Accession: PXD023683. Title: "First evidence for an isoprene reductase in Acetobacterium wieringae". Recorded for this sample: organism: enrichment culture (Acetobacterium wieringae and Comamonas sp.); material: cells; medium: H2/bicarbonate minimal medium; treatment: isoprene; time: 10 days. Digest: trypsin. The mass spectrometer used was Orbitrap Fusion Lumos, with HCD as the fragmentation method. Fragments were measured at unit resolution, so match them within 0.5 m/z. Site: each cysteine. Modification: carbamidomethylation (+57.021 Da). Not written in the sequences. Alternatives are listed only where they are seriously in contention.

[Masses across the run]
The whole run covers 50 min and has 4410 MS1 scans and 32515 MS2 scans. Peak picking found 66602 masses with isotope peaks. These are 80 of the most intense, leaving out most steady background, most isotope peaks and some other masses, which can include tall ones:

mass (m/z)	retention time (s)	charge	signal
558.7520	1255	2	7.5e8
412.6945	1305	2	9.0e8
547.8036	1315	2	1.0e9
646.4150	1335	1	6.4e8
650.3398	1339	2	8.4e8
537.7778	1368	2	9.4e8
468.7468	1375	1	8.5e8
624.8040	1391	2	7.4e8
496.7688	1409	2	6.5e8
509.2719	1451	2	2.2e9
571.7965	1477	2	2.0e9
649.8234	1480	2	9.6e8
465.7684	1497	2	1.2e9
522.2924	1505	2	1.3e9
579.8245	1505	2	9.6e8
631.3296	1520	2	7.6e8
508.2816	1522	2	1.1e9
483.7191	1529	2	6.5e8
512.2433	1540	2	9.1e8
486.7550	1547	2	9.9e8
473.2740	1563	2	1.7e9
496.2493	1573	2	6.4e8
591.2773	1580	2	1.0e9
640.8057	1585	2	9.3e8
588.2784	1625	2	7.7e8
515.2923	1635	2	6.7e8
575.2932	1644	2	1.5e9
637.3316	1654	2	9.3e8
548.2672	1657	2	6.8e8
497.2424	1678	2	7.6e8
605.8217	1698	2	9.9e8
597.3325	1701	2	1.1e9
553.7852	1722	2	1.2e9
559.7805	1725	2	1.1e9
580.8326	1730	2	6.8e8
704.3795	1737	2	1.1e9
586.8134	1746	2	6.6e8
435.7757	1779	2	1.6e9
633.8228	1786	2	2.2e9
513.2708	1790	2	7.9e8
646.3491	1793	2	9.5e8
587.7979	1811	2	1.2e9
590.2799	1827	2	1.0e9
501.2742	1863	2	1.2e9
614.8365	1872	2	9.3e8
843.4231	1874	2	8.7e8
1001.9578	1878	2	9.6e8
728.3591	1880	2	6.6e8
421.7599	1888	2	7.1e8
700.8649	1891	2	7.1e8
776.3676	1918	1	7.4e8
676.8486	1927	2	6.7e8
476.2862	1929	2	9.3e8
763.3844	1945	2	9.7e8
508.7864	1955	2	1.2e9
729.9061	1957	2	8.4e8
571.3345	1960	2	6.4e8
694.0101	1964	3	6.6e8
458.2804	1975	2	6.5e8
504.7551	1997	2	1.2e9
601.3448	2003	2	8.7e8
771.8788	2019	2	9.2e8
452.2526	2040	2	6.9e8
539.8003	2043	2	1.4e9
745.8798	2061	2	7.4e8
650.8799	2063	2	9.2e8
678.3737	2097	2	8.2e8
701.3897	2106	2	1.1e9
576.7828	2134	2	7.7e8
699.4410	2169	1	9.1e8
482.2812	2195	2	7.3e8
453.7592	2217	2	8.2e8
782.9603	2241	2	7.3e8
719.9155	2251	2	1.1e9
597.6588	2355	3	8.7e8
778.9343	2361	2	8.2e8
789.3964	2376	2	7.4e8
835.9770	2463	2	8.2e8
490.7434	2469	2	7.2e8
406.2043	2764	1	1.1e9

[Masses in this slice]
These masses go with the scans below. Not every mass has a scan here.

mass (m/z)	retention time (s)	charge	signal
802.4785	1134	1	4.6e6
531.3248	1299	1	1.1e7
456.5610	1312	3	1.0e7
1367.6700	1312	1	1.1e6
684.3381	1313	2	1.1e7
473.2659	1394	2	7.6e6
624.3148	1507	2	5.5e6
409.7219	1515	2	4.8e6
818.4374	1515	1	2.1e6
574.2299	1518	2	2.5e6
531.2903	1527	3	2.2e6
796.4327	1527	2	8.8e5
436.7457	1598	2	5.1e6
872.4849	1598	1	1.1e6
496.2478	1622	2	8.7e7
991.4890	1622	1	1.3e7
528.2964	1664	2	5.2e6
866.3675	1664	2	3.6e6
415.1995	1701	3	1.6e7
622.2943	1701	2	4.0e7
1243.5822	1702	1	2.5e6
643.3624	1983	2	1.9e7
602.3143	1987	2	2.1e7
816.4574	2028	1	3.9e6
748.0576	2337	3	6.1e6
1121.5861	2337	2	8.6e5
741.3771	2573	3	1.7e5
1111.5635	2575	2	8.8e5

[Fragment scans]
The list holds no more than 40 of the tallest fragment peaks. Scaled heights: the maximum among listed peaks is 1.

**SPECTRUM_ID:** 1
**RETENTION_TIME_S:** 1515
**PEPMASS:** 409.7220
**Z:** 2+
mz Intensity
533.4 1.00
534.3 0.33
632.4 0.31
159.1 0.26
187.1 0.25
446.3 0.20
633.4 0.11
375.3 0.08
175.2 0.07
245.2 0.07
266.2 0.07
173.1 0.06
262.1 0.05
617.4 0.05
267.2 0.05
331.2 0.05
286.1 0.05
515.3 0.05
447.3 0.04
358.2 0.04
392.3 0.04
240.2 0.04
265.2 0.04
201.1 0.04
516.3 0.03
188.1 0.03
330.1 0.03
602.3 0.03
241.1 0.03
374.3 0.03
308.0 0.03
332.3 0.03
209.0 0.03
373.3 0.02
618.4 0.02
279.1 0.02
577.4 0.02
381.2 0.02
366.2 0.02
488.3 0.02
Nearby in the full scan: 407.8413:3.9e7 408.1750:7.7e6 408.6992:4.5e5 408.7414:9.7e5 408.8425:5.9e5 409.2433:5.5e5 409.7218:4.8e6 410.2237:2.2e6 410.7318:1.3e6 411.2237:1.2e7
Ions assigned: y1 +R 175.2 | y2 +S 262.1 | y3 +I 375.3 | y4 +A 446.3 | y5 +S 533.4 | y6 +V 632.4 | b2 +DA 187.1 | b3 +V 286.1 | b4 +S 373.3 | y2-NH3 245.2 | y3-NH3 358.2 | y5-H2O 515.3 | a2 159.1 | y4 13C 447.3 | y5 13C 534.3 | y6 13C 633.4
Candidate peptides: {"DAVSAISR": "very high"}

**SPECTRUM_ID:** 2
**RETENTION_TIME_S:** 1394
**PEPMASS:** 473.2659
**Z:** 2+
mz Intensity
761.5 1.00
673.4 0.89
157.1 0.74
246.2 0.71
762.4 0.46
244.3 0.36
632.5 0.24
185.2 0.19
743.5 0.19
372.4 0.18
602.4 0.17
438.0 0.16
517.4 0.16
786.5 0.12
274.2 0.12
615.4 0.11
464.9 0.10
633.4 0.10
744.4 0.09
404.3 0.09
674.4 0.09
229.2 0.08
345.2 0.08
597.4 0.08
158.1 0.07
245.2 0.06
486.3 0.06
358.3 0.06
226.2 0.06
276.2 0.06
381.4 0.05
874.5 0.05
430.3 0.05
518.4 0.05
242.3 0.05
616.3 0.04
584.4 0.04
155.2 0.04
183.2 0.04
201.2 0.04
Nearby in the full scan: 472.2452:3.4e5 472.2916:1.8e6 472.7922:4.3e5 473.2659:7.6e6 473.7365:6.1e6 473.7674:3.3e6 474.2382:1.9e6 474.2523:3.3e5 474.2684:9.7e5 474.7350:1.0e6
Ions assigned: y2 +EK 276.2 | y3 +K 404.3 | y4 +L 517.4 | y5 +D 632.5 | y6 +E 761.5 | y6++ 381.4 | y7 +I 874.5 | y7++ 438.0 | b2 +AI 185.2 | y5-NH3 615.4 | y6-H2O 743.5 | y6-H2O++ 372.4 | a2 157.1 | y4 13C 518.4 | y5-NH3 13C 616.3 | y5 13C 633.4 | y6 13C 762.4
Candidate peptides: {"AIEDLKEK": "very high"}

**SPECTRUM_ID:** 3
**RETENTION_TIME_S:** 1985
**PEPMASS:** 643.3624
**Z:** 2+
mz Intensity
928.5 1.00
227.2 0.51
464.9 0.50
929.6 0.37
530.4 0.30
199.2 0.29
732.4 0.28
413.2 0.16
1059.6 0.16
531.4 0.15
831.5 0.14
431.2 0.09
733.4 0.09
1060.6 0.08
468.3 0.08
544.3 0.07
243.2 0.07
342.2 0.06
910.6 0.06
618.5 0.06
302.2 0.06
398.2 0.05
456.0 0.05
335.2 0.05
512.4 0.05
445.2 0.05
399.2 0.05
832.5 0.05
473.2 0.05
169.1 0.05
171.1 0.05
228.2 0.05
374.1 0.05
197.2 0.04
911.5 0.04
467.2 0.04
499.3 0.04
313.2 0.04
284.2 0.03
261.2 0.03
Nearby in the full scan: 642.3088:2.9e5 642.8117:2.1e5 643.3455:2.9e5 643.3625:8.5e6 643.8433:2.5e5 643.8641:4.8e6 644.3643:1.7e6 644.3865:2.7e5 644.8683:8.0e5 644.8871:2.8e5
Ions assigned: y3 +STK 335.2 | y5 +PV 531.4 | y6 +S 618.5 | y7 +N 732.4 | y8 +V 831.5 | y9 +P 928.5 | y9++ 464.9 | y10 +M 1059.6 | y10++ 530.4 | b2 +LL 227.2 | y9-H2O 910.6 | a2 199.2 | y7 13C 733.4 | y8 13C 832.5 | y9 13C 929.6 | y10 13C 1060.6
Candidate peptides: {"LLMPVNSPVSTK": "very high"}

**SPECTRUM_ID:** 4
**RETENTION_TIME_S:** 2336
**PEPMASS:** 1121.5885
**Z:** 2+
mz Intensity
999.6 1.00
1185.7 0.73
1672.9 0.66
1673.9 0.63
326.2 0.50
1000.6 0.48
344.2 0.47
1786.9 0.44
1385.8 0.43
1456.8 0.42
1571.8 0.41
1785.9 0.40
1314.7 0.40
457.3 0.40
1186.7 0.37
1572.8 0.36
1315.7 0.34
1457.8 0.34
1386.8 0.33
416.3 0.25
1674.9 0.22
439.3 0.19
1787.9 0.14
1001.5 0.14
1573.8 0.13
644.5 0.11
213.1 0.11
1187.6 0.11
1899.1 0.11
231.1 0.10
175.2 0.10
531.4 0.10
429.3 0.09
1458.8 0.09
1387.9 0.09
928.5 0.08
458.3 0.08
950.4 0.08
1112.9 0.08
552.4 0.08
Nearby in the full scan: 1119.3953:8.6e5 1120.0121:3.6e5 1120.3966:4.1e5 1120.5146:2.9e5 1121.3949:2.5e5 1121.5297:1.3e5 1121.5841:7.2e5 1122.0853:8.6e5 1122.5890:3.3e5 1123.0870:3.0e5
Ions assigned: y1 +R 175.2 | y3 +LK 416.3 | y4 +D 531.4 | y5 +I 644.5 | y8 +PEE 999.6 | y9 +W 1185.7 | y10 +E 1314.7 | y11 +A 1385.8 | y12 +A 1456.8 | y13 +D 1571.8 | y14 +T 1672.9 | y15 +L 1785.9 | y16 +I 1899.1 | y16++ 950.4 | b2 +ET 231.1 | b3 +I 344.2 | b4 +I 457.3 | b9 928.5 | b2-H2O 213.1 | b3-H2O 326.2 | b4-H2O 439.3 | b5-H2O 552.4 | a4 429.3 | precursor-H2O++ 1112.9 | b4 13C 458.3 | y8 13C 1000.6 | y9 13C 1186.7 | y10 13C 1315.7 | y11 13C 1386.8 | y12 13C 1457.8 | y13 13C 1572.8 | y14 13C 1673.9 | y15 13C 1786.9
Candidate peptides: {"ETIILTDAAEWPEEIDLKR": "very high"}

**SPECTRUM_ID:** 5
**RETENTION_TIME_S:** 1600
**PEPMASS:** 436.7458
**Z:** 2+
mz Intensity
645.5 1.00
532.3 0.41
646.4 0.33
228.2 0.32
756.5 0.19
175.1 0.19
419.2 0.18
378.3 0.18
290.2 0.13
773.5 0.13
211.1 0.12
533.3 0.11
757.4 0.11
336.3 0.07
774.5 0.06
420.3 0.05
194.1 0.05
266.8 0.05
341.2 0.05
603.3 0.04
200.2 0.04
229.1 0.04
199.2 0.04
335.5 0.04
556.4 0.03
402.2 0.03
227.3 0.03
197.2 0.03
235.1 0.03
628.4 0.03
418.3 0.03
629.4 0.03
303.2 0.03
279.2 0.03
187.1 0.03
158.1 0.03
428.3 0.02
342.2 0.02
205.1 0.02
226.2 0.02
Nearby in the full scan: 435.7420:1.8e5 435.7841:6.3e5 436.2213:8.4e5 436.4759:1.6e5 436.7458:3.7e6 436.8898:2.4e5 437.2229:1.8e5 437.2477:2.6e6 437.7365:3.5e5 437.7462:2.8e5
Ions assigned: y1 +R 175.1 | y2 +D 290.2 | y3 +E 419.2 | y4 +I 532.3 | y4++ 266.8 | y5 +I 645.5 | y6 +Q 773.5 | b2 +VQ 228.2 | b3 +I 341.2 | y1-NH3 158.1 | y3-NH3 402.2 | y5-NH3 628.4 | y6-NH3 756.5 | y6-H2O++ 378.3 | b2-NH3 211.1 | a2 200.2 | y3 13C 420.3 | y4 13C 533.3 | y5 13C 646.4 | y6-NH3 13C 757.4 | y6 13C 774.5
Candidate peptides: {"VQIIEDR": "very high"}

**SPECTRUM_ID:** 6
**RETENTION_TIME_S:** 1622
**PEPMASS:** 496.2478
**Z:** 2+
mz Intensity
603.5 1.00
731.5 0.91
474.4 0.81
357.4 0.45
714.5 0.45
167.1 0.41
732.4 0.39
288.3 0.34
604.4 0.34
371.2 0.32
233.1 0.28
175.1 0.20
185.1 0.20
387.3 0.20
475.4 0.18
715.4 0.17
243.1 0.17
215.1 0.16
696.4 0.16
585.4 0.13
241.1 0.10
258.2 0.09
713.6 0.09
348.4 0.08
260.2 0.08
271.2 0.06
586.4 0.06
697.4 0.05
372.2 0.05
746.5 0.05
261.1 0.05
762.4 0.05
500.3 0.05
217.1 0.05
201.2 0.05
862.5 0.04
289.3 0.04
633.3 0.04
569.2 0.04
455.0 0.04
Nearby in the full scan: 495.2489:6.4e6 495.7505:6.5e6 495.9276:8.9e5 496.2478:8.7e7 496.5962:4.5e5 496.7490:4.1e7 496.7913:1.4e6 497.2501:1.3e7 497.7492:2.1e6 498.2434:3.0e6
Ions assigned: y1 +R 175.1 | y2 +L 288.3 | y3 +V 387.3 | y4 +S 474.4 | y5 +E 603.5 | y6 +Q 731.5 | y7 +M 862.5 | b2 +EM 261.1 | y2-NH3 271.2 | y5-H2O 585.4 | y6-NH3 714.5 | b2-H2O 243.1 | b3-H2O 371.2 | b4-H2O 500.3 | a2 233.1 | y4 13C 475.4 | y5 13C 604.4 | y6-NH3 13C 715.4 | y6 13C 732.4
Candidate peptides: {"EMQESVLR": "very high"}

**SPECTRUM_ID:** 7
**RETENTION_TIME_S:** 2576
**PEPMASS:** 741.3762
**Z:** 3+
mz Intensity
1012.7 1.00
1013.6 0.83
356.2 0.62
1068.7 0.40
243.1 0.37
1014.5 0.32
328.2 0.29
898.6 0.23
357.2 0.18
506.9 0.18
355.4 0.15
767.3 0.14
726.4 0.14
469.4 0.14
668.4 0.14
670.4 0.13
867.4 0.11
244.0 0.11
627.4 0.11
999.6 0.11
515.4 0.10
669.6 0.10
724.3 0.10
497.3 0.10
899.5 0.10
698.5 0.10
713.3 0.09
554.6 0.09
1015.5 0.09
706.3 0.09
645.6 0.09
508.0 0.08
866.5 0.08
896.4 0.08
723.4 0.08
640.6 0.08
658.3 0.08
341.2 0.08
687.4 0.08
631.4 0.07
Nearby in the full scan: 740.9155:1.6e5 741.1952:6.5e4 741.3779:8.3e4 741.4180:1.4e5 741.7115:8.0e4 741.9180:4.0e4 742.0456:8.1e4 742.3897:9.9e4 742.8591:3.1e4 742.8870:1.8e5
Ions assigned: y5 631.4 | y8 +PGI 898.6 | y9 +T 999.6 | b7 866.5 | y6-H2O 726.4 | a6 723.4 | y8 13C 899.5
Candidate peptides: {"YTFNPQDMLITPGIVDEIR": "low"}

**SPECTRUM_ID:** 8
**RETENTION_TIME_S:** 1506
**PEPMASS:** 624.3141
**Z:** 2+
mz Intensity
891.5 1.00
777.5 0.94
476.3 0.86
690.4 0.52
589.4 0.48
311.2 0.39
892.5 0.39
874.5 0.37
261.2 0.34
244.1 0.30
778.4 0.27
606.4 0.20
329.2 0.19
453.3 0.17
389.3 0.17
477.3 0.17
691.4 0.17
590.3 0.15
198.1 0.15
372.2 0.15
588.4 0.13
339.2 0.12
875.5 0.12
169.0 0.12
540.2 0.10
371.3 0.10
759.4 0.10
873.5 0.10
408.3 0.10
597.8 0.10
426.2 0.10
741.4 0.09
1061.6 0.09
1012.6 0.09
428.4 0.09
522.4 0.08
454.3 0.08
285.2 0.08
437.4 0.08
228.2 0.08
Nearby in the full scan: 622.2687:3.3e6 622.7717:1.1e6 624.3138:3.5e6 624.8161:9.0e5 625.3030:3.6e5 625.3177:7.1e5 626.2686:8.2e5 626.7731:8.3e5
Ions assigned: y3 +GGK 261.2 | y4 +Q 389.3 | y5 +S 476.3 | y6 +I 589.4 | y7 +T 690.4 | y8 +S 777.5 | y9 +N 891.5 | y11 +GL 1061.6 | b3 +EGG 244.1 | y4-H2O 371.3 | y4-NH3 372.2 | y8-H2O 759.4 | y9-H2O 873.5 | y9-NH3 874.5 | y9-H2O++ 437.4 | y11-H2O++ 522.4 | b2-H2O 169.0 | b4-H2O 339.2 | b5-H2O 453.3 | b6-H2O 540.2 | a4 329.2 | y5 13C 477.3 | y6 13C 590.3 | y7 13C 691.4 | y8 13C 778.4 | y9-NH3 13C 875.5 | y9 13C 892.5
Candidate peptides: {"EGGLNSTISQGGK": "very high"}

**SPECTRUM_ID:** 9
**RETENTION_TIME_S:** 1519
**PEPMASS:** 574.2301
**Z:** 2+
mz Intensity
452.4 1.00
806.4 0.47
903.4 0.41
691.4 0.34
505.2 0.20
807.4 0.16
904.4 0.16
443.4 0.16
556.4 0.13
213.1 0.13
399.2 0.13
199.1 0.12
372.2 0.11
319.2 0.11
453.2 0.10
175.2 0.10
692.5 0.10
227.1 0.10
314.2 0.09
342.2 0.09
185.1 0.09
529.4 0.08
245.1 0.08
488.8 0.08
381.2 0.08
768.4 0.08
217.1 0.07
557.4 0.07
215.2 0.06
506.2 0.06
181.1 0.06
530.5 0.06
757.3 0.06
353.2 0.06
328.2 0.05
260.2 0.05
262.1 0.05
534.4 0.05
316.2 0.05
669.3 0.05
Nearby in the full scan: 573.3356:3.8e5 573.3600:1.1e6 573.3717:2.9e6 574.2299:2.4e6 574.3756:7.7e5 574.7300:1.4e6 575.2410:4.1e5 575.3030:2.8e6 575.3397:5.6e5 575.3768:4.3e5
Ions assigned: y2 +DK 262.1 | y3 +G 319.2 | y4 +W 505.2 | y6 +GE 691.4 | y7 +D 806.4 | y8 +P 903.4 | y8++ 452.4 | b3 +EDP 342.2 | y8-H2O++ 443.4 | b2-H2O 227.1 | a2 217.1 | a3 314.2 | y4 13C 506.2 | y6 13C 692.5 | y7 13C 807.4 | y8 13C 904.4
Candidate peptides: {"EDPDGEWGDK": "very high"}

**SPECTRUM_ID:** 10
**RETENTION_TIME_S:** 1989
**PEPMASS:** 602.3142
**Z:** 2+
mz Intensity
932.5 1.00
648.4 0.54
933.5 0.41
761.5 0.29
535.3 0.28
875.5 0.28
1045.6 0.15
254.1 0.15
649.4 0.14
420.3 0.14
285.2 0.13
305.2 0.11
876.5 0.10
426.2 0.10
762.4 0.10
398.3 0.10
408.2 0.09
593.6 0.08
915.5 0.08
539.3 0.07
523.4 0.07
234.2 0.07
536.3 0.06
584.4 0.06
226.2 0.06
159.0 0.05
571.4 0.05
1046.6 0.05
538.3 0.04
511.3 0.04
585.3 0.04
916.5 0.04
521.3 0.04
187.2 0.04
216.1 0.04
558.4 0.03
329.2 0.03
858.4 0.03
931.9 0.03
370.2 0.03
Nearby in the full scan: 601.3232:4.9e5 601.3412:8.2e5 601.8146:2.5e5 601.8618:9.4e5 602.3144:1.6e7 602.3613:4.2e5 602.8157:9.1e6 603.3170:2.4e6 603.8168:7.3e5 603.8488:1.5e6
Ions assigned: y2 +SK 234.2 | y3 +A 305.2 | y4 +D 420.3 | y5 +D 535.3 | y6 +I 648.4 | y7 +L 761.5 | y8 +N 875.5 | y9 +G 932.5 | y10 +I 1045.6 | y10++ 523.4 | b2 +GT 159.0 | b4 +IG 329.2 | y2-H2O 216.1 | y8-NH3 858.4 | y9-NH3 915.5 | b3-H2O 254.1 | b5-NH3 426.2 | b6-H2O 538.3 | b6-NH3 539.3 | precursor-H2O++ 593.6 | y5 13C 536.3 | y6 13C 649.4 | y7 13C 762.4 | y8 13C 876.5 | y9-NH3 13C 916.5 | y9 13C 933.5 | y10 13C 1046.6
Candidate peptides: {"GTIGNLIDDASK": "very high"}

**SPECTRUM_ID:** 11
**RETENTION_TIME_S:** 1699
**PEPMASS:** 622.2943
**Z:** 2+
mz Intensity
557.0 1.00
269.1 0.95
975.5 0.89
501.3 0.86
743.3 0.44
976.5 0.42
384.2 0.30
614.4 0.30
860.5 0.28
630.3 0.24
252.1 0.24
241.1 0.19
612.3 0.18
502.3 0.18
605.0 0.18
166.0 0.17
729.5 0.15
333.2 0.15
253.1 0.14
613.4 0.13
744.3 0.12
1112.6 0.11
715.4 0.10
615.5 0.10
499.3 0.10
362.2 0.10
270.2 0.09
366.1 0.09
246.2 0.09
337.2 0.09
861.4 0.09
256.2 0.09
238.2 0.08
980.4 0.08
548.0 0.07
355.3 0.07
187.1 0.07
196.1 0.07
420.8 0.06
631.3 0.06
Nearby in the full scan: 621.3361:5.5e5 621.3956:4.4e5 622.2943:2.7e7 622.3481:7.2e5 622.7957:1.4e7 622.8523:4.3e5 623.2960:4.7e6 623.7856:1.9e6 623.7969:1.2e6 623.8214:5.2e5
Ions assigned: y2 +VK 246.2 | y3 +S 333.2 | y5 +PA 501.3 | y6 +I 614.4 | y7 +D 729.5 | y8 +M 860.5 | y9 +D 975.5 | y10 +H 1112.6 | y10++ 557.0 | b2 +MH 269.1 | b3 +D 384.2 | b5 +MD 630.3 | b6 +I 743.3 | b7++ +P 420.8 | y10-H2O++ 548.0 | b2-NH3 252.1 | b3-H2O 366.1 | b5-H2O 612.3 | b9-H2O 980.4 | a2 241.1 | y5 13C 502.3 | y6 13C 615.5 | b5 13C 631.3 | b6 13C 744.3 | y8 13C 861.4 | y9 13C 976.5
Candidate peptides: {"MHDMDIPASVK": "very high"}

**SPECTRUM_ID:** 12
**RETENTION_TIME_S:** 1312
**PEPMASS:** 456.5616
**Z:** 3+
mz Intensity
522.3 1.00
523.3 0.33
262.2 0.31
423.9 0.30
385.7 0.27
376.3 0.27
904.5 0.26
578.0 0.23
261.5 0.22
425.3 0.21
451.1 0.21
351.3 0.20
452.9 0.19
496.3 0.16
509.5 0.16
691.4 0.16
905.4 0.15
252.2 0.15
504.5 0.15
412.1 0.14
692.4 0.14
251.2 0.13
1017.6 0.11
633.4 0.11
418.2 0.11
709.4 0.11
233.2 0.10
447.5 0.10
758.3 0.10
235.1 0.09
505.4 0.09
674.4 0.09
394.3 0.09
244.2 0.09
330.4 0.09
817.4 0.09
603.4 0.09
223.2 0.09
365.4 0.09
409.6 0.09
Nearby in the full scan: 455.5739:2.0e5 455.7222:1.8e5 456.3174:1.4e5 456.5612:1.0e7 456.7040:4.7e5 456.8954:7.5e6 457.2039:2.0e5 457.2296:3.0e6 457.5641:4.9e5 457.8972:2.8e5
Ions assigned: y2 +DK 262.2 | y3 +Y 425.3 | y4 +P 522.3 | y5++ +H 330.4 | y7 +SA 817.4 | y7++ 409.6 | y8 +S 904.5 | y8++ 452.9 | y9 +L 1017.6 | y9++ 509.5 | y10++ +H 578.0 | y10+++ 385.7 | b3 +VNH 351.3 | b7 709.4 | b8++ +H 423.9 | b7-H2O 691.4 | y6+++ or y2-H2O 244.2 | y4 13C 523.3 | y8 13C 905.4
Candidate peptides: {"VNHLSSAHPYDK": "very high"}

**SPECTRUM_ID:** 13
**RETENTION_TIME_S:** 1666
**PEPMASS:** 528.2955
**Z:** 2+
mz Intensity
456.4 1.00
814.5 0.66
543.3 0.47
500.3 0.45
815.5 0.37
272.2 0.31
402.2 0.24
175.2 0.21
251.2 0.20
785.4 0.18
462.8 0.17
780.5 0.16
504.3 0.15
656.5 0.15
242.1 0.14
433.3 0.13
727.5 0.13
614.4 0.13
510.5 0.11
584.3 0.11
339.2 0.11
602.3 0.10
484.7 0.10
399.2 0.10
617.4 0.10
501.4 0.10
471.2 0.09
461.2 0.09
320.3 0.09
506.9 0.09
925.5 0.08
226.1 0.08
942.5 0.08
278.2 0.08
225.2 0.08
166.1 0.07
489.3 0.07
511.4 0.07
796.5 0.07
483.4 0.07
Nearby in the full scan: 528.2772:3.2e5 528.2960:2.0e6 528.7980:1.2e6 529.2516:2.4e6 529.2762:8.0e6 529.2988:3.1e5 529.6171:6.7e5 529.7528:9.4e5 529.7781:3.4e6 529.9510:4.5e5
Ions assigned: y1 +R 175.2 | y4 +PVE 500.3 | y5 +N 614.4 | y6 +L 727.5 | y7 +S 814.5 | y8 +Q 942.5 | b2 +IQ 242.1 | y4-NH3 483.4 | y7-H2O 796.5 | y8-NH3 925.5 | y8-H2O++ 462.8 | b2-NH3 225.2 | y4 13C 501.4 | y7 13C 815.5
Candidate peptides: {"IQSLNPVER": "very high"}

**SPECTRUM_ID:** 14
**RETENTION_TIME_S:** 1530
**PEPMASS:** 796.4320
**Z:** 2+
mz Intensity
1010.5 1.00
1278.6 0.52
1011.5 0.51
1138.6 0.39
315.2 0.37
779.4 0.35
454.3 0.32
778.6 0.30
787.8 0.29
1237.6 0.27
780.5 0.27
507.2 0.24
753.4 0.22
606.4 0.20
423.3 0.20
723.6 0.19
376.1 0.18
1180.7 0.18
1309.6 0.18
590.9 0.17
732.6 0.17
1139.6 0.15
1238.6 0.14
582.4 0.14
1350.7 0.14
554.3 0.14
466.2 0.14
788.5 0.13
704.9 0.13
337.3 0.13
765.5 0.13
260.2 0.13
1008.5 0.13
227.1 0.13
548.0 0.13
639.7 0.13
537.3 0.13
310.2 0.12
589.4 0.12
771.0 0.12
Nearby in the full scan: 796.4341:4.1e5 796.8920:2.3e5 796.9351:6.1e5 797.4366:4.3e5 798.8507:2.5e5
Ions assigned: y8 1010.5 | y9 +K 1138.6 | y10 +V 1237.6 | y11 +L 1350.7 | y12++ +L 732.6 | b4 454.3 | b5 +K 582.4 | b3-H2O 337.3 | b12++ or y12-H2O++ 723.6 | y8 13C 1011.5 | y9 13C 1139.6 | y10 13C 1238.6
Candidate peptides: {"KLLVKPEEEYSEK": "very high"}

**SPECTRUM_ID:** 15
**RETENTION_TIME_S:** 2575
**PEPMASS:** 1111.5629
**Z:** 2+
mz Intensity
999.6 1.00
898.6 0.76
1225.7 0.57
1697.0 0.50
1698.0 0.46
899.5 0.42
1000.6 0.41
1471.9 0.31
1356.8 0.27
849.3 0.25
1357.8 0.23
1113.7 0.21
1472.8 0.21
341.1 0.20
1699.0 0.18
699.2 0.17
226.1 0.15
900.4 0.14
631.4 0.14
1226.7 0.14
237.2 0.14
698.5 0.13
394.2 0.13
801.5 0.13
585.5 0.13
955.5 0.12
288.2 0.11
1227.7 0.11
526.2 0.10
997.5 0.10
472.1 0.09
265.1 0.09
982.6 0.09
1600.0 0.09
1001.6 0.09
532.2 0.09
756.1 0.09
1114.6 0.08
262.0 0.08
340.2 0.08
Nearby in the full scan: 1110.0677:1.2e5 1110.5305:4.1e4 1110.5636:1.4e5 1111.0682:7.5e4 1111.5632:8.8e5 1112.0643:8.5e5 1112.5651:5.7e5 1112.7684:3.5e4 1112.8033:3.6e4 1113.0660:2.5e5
Ions assigned: y2 +IR 288.2 | y4 +DE 532.2 | y5 +V 631.4 | y7 +GI 801.5 | y8 +P 898.6 | y9 +T 999.6 | y11 +LI 1225.7 | y12 +M 1356.8 | y13 +D 1471.9 | y14 +Q 1600.0 | y15 +P 1697.0 | b2 +YT 265.1 | b4 +FN 526.2 | b8 997.5 | y9-NH3 982.6 | b3-H2O 394.2 | a2 237.2 | b7-NH3 or y15++ 849.3 | y8 13C 899.5 | y9 13C 1000.6 | y11 13C 1226.7 | y12 13C 1357.8 | y13 13C 1472.8 | y15 13C 1698.0
Candidate peptides: {"YTFNPQDMLITPGIVDEIR": "very high"}

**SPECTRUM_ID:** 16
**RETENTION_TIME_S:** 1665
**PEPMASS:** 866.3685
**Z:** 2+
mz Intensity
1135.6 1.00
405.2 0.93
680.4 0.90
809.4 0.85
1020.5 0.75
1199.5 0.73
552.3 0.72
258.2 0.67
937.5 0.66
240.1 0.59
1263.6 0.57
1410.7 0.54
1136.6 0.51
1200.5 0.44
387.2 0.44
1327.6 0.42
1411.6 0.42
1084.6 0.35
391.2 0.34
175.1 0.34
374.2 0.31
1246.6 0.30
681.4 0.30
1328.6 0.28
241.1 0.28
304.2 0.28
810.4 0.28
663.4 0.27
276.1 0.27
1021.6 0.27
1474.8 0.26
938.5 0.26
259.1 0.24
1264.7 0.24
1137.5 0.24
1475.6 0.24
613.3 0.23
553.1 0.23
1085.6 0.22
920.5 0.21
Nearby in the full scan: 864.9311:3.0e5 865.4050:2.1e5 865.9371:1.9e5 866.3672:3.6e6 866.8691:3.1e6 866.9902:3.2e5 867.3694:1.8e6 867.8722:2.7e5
Ions assigned: y1 +R 175.1 | y2 +E 304.2 | y4 +FT 552.3 | y5 +Q 680.4 | y6 +E 809.4 | y7 +Q 937.5 | y8 +M[Oxidation] 1084.6 | y9 +D 1199.5 | y10 +Q 1327.6 | y11 +F 1474.8 | b2 +EQ 258.2 | y5-NH3 663.4 | y7-NH3 920.5 | b2-H2O 240.1 | b3-H2O 387.2 | y3 or b3 405.2 | y4 13C 553.1 | y5 13C 681.4 | y6 13C 810.4 | y7 13C 938.5 | y8 13C 1085.6 | y9 13C 1200.5 | y10 13C 1328.6 | y11 13C 1475.6
Candidate peptides: {"EQFQDM[Oxidation]QEQFTER": "very high"}

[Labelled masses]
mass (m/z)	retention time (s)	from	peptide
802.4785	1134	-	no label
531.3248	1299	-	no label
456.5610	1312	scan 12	VNHLSSAHPYDK
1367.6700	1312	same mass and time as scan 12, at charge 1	VNHLSSAHPYDK
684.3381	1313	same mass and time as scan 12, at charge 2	VNHLSSAHPYDK
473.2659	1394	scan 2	AIEDLKEK
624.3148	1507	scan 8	EGGLNSTISQGGK
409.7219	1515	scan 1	DAVSAISR
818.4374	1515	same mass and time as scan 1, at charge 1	DAVSAISR
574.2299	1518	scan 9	EDPDGEWGDK
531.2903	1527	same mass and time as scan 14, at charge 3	KLLVKPEEEYSEK
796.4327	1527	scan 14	KLLVKPEEEYSEK
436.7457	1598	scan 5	VQIIEDR
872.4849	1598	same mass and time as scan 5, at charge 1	VQIIEDR
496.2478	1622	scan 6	EMQESVLR
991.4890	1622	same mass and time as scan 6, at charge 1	EMQESVLR
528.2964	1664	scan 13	IQSLNPVER
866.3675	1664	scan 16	EQFQDM[Oxidation]QEQFTER
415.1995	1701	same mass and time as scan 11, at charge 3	MHDMDIPASVK
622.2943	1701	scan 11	MHDMDIPASVK
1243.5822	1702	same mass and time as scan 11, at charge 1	MHDMDIPASVK
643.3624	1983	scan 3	LLMPVNSPVSTK
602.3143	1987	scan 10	GTIGNLIDDASK
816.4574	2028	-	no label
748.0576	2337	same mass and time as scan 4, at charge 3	ETIILTDAAEWPEEIDLKR
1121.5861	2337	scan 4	ETIILTDAAEWPEEIDLKR
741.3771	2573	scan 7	YTFNPQDMLITPGIVDEIR (uncertain)
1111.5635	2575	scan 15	YTFNPQDMLITPGIVDEIR